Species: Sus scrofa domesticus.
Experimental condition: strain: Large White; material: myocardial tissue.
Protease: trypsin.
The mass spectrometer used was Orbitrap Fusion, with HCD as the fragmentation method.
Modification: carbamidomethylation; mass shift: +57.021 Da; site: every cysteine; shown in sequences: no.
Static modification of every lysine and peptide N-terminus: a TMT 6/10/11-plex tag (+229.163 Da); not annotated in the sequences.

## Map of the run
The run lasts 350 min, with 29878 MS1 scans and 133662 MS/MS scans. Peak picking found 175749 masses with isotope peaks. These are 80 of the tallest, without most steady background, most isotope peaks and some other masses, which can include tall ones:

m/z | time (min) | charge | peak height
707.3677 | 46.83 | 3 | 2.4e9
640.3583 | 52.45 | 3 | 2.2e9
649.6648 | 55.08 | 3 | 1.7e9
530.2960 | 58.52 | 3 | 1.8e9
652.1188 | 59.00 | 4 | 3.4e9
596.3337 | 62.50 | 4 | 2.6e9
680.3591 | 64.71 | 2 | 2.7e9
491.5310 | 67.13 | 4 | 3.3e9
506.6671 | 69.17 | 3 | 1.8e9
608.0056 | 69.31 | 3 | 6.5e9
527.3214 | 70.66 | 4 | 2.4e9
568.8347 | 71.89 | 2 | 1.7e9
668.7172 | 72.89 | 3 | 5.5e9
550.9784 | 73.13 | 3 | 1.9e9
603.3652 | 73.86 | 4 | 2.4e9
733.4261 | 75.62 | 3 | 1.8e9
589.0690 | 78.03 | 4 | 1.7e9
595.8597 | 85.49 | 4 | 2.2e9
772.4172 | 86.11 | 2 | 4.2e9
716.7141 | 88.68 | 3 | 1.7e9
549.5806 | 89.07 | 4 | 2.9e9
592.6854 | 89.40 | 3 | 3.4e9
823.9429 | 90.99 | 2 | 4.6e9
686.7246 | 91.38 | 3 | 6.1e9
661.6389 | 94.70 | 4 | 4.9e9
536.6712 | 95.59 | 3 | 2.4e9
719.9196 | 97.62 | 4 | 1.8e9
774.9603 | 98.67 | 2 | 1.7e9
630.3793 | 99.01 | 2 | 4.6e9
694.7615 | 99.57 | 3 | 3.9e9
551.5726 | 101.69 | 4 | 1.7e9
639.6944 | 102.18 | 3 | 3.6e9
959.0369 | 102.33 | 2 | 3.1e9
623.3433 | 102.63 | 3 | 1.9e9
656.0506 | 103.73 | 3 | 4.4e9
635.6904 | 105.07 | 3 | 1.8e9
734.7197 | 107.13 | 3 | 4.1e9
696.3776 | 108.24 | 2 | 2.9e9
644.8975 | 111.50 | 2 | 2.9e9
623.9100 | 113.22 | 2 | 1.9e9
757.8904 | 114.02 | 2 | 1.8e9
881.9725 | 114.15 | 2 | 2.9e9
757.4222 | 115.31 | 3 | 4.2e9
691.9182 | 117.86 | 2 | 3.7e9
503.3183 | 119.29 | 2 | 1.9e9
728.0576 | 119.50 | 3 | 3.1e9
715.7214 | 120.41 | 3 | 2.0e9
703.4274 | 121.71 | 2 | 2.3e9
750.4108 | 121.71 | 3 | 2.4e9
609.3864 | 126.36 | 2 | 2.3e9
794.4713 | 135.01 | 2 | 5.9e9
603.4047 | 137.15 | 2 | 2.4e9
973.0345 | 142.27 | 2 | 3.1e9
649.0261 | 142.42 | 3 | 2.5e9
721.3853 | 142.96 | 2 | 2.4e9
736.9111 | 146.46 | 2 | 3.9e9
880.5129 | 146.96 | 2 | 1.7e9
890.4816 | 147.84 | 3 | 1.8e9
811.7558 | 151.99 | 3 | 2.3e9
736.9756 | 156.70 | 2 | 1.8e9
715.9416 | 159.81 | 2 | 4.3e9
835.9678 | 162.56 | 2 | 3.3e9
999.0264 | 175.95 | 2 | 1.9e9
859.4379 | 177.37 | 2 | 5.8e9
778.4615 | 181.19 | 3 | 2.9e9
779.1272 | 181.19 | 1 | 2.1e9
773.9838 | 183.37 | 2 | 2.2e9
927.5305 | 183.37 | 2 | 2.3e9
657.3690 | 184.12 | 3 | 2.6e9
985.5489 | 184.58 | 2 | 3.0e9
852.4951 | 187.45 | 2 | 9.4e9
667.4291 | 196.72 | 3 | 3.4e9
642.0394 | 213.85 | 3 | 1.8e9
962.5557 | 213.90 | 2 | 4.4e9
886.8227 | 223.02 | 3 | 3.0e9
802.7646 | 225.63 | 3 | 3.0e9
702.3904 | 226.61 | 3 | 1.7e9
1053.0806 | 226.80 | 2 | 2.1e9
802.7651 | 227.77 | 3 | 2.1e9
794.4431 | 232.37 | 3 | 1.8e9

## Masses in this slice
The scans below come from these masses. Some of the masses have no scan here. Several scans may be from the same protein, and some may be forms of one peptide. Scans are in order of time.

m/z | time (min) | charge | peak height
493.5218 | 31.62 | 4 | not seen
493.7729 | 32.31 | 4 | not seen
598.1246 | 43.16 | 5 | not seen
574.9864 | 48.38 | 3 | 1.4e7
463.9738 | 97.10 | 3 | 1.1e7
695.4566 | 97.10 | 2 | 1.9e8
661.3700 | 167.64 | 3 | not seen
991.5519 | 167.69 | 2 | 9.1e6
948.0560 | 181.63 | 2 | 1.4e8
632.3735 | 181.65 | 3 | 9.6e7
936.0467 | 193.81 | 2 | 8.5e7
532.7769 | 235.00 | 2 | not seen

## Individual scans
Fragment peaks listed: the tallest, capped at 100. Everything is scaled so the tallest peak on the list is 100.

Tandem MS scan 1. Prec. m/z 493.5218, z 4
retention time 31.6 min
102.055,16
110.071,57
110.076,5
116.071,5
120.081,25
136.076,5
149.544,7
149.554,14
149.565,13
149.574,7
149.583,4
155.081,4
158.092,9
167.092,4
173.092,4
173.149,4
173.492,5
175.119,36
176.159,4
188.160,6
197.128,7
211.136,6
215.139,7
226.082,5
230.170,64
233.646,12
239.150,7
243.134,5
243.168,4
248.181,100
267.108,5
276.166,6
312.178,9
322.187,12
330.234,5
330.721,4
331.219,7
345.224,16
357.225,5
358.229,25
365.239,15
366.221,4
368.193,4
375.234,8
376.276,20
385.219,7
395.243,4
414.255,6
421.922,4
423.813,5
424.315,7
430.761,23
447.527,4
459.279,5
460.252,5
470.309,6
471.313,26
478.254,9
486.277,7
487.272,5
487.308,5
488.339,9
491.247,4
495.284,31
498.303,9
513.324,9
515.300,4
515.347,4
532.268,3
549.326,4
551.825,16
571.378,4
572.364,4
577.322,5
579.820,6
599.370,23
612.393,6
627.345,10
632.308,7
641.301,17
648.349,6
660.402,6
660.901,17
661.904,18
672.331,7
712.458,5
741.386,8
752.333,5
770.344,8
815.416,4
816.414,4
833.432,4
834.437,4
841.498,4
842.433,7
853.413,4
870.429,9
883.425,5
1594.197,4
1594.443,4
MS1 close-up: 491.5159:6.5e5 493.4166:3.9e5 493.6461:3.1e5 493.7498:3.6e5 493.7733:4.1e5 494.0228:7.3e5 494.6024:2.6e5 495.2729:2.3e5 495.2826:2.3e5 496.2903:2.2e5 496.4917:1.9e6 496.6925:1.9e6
Putative IDs:
1. TM(+15.99)VVHEKPDDLGR (0.99)
Protein: Superoxide dismutase [Cu-Zn] (SOD1, P04178)
Peak annotations: 175.119 = y1, 345.224 = y3, 460.252 = y4, 672.331 = y6, 515.300 = y7^2, 579.820 = y8^2, 648.349 = y9^2, 331.219 = b1, 478.254 = b2, 577.322 = b3, 158.092 = y1-NH3, 414.255 = b2-CH4SO, 513.324 = b3-CH4SO, 612.393 = b4-CH4SO, 549.326 = a3, 102.055 = immonium E, 110.071 = immonium H, 230.170 = whole tag

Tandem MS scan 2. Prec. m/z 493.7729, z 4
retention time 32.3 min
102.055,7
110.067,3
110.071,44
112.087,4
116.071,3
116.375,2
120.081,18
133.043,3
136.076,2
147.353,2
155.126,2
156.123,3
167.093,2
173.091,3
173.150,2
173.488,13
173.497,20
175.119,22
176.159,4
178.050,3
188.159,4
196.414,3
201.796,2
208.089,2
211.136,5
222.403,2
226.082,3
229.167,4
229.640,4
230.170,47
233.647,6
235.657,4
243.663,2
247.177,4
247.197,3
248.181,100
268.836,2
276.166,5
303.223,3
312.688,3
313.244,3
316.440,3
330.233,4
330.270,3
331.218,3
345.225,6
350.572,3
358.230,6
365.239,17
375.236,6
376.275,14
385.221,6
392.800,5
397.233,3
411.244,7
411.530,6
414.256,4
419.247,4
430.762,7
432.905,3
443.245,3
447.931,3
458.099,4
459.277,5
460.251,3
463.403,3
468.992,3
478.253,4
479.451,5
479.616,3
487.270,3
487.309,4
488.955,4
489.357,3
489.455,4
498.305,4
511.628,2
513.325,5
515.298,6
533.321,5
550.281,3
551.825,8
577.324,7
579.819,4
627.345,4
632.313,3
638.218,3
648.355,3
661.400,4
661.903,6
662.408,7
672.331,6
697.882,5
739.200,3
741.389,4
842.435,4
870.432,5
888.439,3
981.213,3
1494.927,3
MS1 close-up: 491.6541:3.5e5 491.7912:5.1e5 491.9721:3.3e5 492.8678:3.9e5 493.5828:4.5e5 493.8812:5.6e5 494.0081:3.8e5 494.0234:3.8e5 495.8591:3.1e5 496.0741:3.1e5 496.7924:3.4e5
Putative IDs:
1. TM(+15.99)VVHEKPDDLGR at M+1 (0.95)
Protein: Superoxide dismutase [Cu-Zn] (SOD1, P04178)
Peak annotations: 175.119 = y1, 345.225 = y3, 460.251 = y4, 672.331 = y6, 515.298 = y7^2, 579.819 = y8^2, 648.355 = y9^2, 697.882 = y10^2, 331.218 = b1, 478.253 = b2, 577.324 = b3, 414.256 = b2-CH4SO, 513.325 = b3-CH4SO, 303.223 = a1, 102.055 = immonium E, 110.071 = immonium H, 112.087 = immonium R-NH3, 230.170 = whole tag

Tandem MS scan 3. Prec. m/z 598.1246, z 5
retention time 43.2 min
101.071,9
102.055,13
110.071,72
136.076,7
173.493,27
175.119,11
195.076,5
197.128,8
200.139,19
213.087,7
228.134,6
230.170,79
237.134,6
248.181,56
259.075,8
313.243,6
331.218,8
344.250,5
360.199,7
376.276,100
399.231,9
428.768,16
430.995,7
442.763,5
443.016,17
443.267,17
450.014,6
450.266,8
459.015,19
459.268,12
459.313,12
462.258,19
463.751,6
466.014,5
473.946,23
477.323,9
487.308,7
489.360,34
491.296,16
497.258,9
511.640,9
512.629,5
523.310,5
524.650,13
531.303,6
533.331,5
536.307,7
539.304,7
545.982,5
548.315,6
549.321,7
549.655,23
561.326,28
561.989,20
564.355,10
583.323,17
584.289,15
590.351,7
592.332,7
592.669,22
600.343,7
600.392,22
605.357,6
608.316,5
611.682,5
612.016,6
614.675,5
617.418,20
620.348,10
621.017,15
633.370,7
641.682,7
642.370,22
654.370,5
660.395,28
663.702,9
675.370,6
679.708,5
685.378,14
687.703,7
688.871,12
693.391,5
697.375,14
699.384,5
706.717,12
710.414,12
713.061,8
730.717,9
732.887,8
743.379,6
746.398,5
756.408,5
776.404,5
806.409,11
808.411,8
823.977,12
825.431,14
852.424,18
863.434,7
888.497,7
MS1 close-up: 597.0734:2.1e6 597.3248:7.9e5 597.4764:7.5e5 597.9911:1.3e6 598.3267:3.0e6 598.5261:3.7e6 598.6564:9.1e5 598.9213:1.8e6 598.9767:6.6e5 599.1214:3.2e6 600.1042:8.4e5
Putative IDs:
1. TMVVHEKPDDLGRGGNEESTK (0.99)
Protein: Superoxide dismutase [Cu-Zn] (SOD1, P04178)
Peak annotations: 376.276 = y1, 477.323 = y2, 564.355 = y3, 693.391 = y4, 497.258 = y7^2, 688.871 = y11^2, 852.424 = y14^2, 687.703 = y15^3, 730.717 = y16^3, 776.404 = y17^3, 331.218 = b1, 462.258 = b2, 561.326 = b3, 660.395 = b4, 399.231 = b5^2, 463.751 = b6^2, 808.411 = b18^3, 459.313 = y2-H2O, 633.370 = b7-H2O^2, 533.331 = a3, 699.384 = int. EKPD, 102.055 = immonium E, 110.071 = immonium H, 230.170 = whole tag

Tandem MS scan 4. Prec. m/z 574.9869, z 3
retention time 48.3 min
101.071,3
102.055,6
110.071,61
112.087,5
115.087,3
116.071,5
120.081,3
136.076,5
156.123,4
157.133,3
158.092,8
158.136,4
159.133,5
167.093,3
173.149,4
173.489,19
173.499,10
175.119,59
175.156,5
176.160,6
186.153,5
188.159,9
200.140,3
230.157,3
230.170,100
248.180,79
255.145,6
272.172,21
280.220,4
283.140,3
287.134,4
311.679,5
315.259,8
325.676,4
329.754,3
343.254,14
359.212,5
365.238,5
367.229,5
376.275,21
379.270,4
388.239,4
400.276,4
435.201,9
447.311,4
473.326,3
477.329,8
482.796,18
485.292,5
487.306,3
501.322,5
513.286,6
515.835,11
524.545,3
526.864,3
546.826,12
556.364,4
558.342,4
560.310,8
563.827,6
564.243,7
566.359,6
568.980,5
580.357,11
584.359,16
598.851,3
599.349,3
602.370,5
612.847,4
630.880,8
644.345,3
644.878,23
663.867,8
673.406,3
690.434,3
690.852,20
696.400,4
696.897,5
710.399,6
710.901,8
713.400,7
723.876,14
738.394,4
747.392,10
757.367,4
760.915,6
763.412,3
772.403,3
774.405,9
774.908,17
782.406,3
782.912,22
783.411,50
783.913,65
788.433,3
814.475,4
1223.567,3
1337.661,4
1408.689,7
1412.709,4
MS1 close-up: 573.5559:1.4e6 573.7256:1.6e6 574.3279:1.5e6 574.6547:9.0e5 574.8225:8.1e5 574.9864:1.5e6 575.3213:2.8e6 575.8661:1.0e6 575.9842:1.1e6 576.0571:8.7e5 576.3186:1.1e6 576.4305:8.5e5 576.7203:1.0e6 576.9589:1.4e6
Putative IDs:
1. LGTTAKEEMER (0.99)
Protein: Succinate dehydrogenase cytochrome b560 subunit, mitochondrial (SDHC, D0VWV4)
Peak annotations: 175.119 = y1, 435.201 = y3, 564.243 = y4, 690.852 = y10^2, 343.254 = b1, 400.276 = b2, 501.322 = b3, 602.370 = b4, 673.406 = b5, 515.835 = b6^2, 580.357 = b7^2, 644.878 = b8^2, 710.399 = b9^2, 158.092 = y1-NH3, 287.134 = y2-NH3, 584.359 = b4-H2O, 315.259 = a1, 473.326 = a3, 568.980 = parent-H2O^3, 558.342 = int. AKE, 747.392 = int. KEEM, 102.055 = immonium E, 112.087 = immonium R-NH3, 230.170 = whole tag, 710.901 = b9^2 isotope

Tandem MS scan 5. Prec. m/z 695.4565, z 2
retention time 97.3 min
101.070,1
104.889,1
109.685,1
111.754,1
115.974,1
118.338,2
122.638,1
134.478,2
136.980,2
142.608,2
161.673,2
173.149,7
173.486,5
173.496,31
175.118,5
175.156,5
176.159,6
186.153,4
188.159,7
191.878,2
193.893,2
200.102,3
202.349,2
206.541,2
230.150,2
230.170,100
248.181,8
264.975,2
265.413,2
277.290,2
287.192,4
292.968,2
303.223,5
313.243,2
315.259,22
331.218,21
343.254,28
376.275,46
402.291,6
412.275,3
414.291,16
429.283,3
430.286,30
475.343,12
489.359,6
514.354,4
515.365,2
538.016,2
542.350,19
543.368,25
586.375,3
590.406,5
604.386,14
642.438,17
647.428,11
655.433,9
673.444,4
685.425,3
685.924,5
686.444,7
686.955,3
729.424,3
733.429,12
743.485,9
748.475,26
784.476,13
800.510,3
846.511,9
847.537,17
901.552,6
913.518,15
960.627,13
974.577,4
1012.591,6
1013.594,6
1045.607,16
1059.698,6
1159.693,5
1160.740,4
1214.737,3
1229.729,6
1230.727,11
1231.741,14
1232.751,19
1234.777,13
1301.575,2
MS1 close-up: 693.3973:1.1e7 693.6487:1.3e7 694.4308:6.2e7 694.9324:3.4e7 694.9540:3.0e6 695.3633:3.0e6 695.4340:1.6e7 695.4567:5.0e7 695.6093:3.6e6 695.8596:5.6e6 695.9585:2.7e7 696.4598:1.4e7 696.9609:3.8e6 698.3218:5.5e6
Putative IDs:
1. TVLVTGTIK (0.99)
Protein: Superoxide dismutase [Cu-Zn] (SOD1, P04178)
Peak annotations: 376.275 = y1, 489.359 = y2, 590.406 = y3, 647.428 = y4, 748.475 = y5, 847.537 = y6, 960.627 = y7, 1059.698 = y8, 331.218 = b1, 430.286 = b2, 543.368 = b3, 642.438 = b4, 743.485 = b5, 800.510 = b6, 901.552 = b7, 412.275 = b2-H2O, 303.223 = a1, 402.291 = a2, 686.444 = parent-H2O^2, 230.170 = whole tag
Likely interfering peptide: IAQLEEVK, charge 2, m/z 694.43; its peaks: 414.291 = b2, 475.343 = y2, 542.350 = b3, 604.386 = y3, 655.433 = b4, 733.429 = y4, 784.476 = b5, 846.511 = y5, 913.518 = b6, 974.577 = y6, 1012.591 = b7, 1045.607 = y7

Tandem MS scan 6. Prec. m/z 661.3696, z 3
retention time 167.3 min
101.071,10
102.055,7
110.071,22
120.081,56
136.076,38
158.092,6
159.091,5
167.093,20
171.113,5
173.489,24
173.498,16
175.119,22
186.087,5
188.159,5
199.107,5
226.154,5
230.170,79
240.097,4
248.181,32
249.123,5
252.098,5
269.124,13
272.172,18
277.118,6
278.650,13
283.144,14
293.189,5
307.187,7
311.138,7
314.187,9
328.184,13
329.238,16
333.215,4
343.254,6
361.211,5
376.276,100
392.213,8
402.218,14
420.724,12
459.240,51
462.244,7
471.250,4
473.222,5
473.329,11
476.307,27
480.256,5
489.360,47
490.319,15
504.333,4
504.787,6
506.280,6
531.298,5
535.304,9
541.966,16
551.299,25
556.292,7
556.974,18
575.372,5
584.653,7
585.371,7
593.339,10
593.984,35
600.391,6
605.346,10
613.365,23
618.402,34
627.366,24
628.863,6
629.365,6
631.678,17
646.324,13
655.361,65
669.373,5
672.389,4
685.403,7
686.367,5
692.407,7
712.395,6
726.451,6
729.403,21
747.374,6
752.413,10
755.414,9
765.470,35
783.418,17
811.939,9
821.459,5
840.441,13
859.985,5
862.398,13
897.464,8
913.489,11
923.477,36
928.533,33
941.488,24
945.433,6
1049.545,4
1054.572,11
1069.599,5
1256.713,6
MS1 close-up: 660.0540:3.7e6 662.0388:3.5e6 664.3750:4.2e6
Putative IDs:
1. GDGPVQGTIYFELK (0.99)
Protein: Superoxide dismutase [Cu-Zn] (SOD1, P04178)
Peak annotations: 376.276 = y1, 489.360 = y2, 618.402 = y3, 765.470 = y4, 928.533 = y5, 402.218 = b2, 459.240 = b3, 556.292 = b4, 655.361 = b5, 783.418 = b6, 840.441 = b7, 941.488 = b8, 1054.572 = b9, 600.391 = y3-H2O, 923.477 = b8-H2O, 627.366 = a5, 913.489 = a8, 101.071 = immonium Q, 102.055 = immonium E, 120.081 = immonium F, 136.076 = immonium Y, 230.170 = whole tag

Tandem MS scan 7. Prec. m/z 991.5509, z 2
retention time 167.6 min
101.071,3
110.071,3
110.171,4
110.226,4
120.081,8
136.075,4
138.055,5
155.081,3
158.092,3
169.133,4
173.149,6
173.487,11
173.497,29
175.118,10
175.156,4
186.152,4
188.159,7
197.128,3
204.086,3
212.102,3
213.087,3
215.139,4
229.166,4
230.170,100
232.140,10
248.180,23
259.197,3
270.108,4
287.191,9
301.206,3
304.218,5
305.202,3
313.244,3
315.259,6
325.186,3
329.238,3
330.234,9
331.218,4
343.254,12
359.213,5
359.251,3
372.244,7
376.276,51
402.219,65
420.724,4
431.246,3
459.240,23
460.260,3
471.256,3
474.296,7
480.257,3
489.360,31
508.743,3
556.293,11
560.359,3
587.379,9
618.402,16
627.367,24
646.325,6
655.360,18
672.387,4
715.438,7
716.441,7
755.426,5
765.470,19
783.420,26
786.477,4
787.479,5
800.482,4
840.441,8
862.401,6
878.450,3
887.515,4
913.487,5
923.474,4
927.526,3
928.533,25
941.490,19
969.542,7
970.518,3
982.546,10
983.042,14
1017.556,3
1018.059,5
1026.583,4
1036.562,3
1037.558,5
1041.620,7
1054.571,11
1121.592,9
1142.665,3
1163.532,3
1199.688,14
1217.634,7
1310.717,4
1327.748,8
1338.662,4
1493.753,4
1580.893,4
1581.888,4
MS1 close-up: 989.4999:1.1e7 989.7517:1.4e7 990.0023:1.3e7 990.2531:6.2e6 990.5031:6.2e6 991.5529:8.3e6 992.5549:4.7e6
The same neutral mass as scan 6, at another charge and at about the same time. Recurring here: scan 6's b7, b8, b9, y1, y2, y3, y4 and y5.
Putative IDs:
1. GDGPVQGTIYFELK (0.99)
Protein: Superoxide dismutase [Cu-Zn] (SOD1, P04178)
Peak annotations: 376.276 = y1, 489.360 = y2, 618.402 = y3, 765.470 = y4, 928.533 = y5, 1041.620 = y6, 1142.665 = y7, 1199.688 = y8, 1327.748 = y9, 1580.893 = y12, 287.191 = b1, 402.219 = b2, 459.240 = b3, 556.293 = b4, 655.360 = b5, 783.420 = b6, 840.441 = b7, 941.490 = b8, 1054.571 = b9, 1217.634 = b10, 1493.753 = b12, 359.251 = y1-NH3, 1310.717 = y9-NH3, 923.474 = b8-H2O, 1036.562 = b9-H2O, 259.197 = a1, 431.246 = a3, 627.367 = a5, 755.426 = a6, 1026.583 = a9, 982.546 = parent-H2O^2, 983.042 = parent-NH3^2, 155.081 = int. GP, 169.133 = int. PV-CO, 197.128 = int. PV, 215.139 = int. TI, 270.108 = int. DGP, 325.186 = int. PVQ, 101.071 = immonium Q, 120.081 = immonium F, 136.075 = immonium Y, 230.170 = whole tag, 1581.888 = y12 isotope
Likely interfering peptide: ETADTDTAEQVIASFR, charge 2, m/z 992.00; its peaks: 175.118 = y1, 460.260 = b2, 480.257 = y4, 646.325 = b4, 862.401 = b6, 1121.592 = y10, 1163.532 = b9

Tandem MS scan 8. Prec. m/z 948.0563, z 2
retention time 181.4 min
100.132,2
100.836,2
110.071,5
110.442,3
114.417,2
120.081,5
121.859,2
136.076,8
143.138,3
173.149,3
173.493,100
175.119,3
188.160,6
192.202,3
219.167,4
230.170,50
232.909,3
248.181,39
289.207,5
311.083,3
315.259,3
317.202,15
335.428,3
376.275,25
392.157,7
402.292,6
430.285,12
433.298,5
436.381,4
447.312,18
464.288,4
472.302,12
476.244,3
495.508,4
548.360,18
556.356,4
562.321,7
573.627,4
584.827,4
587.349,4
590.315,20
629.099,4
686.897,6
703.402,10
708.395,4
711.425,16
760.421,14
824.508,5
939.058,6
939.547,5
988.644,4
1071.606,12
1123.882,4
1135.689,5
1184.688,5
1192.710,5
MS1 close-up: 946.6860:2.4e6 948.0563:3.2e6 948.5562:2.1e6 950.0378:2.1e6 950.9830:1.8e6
Putative IDs:
1. SLCLGPTLIYTAK (0.99)
Protein: Succinate dehydrogenase cytochrome b560 subunit, mitochondrial (SDHC, D0VWV4)
Peak annotations: 376.275 = y1, 447.312 = y2, 548.360 = y3, 711.425 = y4, 824.508 = y5, 1135.689 = y8, 1192.710 = y9, 317.202 = b1, 430.285 = b2, 590.315 = b3, 703.402 = b4, 760.421 = b5, 1071.606 = b8, 1184.688 = b9, 289.207 = a1, 402.292 = a2, 562.321 = a3, 939.058 = parent-H2O^2, 939.547 = parent-NH3^2, 136.076 = immonium Y, 230.170 = whole tag

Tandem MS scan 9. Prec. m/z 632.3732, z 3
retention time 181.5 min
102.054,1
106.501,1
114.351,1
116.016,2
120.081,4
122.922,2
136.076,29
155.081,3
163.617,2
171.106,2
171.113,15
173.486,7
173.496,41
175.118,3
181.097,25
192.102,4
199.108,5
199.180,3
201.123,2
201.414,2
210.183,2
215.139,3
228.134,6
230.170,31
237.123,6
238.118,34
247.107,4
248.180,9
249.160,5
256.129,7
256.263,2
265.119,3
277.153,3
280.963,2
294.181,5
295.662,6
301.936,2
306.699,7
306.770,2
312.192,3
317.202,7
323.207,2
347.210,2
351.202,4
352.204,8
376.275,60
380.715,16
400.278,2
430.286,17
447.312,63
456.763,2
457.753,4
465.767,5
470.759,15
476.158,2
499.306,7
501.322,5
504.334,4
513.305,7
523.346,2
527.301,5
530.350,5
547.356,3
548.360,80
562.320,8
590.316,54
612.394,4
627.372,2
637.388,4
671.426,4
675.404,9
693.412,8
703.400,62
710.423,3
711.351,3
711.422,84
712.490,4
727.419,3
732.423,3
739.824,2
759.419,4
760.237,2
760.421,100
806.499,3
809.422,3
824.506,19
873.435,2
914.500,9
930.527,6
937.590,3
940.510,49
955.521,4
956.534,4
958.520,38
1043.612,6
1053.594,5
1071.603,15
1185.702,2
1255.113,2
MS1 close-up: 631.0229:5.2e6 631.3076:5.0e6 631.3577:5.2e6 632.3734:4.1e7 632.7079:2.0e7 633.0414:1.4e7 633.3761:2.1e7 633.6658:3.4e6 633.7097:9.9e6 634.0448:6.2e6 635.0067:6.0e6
The same neutral mass as scan 8, in a different charge state and at about the same time. Recurring here: that scan's b4, b5, b8, y1, y2, y3, y4 and y5.
Putative IDs:
1. SLCLGPTLIYTAK (0.99)
Protein: Succinate dehydrogenase cytochrome b560 subunit, mitochondrial (SDHC, D0VWV4)
Peak annotations: 376.275 = y1, 447.312 = y2, 548.360 = y3, 711.422 = y4, 824.506 = y5, 937.590 = y6, 317.202 = b1, 430.286 = b2, 590.316 = b3, 703.400 = b4, 760.421 = b5, 958.520 = b7, 1071.603 = b8, 530.350 = y3-H2O, 693.412 = y4-H2O, 347.210 = y4-H2O^2, 806.499 = y5-H2O, 940.510 = b7-H2O, 1053.594 = b8-H2O, 562.320 = a3, 675.404 = a4, 732.423 = a5, 930.527 = a7, 1043.612 = a8, 155.081 = int. GP, 171.113 = int. LG, 181.097 = int. PT-H2O, 199.108 = int. PT, 215.139 = int. TL, 237.123 = int. YT-CO, 238.118 = int. GPT-H2O, 247.107 = int. YT-H2O, 249.160 = int. IY-CO, 256.129 = int. GPT, 265.119 = int. YT, 277.153 = int. IY, 294.181 = int. PTL-H2O, 312.192 = int. PTL, 136.076 = immonium Y, 230.170 = whole tag

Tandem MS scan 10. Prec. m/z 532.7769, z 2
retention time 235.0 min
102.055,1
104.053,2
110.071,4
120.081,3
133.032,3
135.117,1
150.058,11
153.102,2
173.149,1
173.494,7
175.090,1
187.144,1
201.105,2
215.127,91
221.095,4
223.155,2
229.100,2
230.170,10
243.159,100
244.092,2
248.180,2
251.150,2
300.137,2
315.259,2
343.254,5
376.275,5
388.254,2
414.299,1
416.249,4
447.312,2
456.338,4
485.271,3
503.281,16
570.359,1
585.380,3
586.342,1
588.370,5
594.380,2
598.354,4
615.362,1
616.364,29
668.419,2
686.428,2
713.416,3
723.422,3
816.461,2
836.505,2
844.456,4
Putative IDs:
1. WSLPMAM (0.99)
Protein: Succinate dehydrogenase cytochrome b560 subunit, mitochondrial (SDHC, D0VWV4)
Peak annotations: 150.058 = y1, 221.095 = y2, 416.249 = b1, 503.281 = b2, 616.364 = b3, 713.416 = b4, 844.456 = b5, 485.271 = b2-H2O, 598.354 = b3-H2O, 388.254 = a1, 588.370 = a3, 816.461 = a5, 300.137 = int. PMA, 104.053 = immonium M, 230.170 = whole tag

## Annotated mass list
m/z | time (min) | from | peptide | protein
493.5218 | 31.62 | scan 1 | TM(+15.99)VVHEKPDDLGR | SOD1
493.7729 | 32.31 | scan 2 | TM(+15.99)VVHEKPDDLGR at M+1 | SOD1
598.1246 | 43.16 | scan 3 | TMVVHEKPDDLGRGGNEESTK | SOD1
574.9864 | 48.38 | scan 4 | LGTTAKEEMER | SDHC
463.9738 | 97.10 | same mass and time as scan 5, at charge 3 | TVLVTGTIK | SOD1
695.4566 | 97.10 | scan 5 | TVLVTGTIK | SOD1
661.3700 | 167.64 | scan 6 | GDGPVQGTIYFELK | SOD1
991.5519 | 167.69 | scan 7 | GDGPVQGTIYFELK | SOD1
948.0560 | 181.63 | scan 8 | SLCLGPTLIYTAK | SDHC
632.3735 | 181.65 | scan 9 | SLCLGPTLIYTAK | SDHC
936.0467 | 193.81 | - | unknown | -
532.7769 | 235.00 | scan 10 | WSLPMAM | SDHC

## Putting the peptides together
- Scans 1, 2, 3, 5, 6 and 7: 4 peptides of Superoxide dismutase [Cu-Zn] (SOD1, P04178). These scans cover residues 11-24, 28-36 and 116-136 of its 153 residues.
- Scans 4, 8, 9 and 10: 3 peptides of Succinate dehydrogenase cytochrome b560 subunit, mitochondrial (SDHC, D0VWV4). These scans cover residues 30-40, 61-67 and 105-117 of its 169 residues.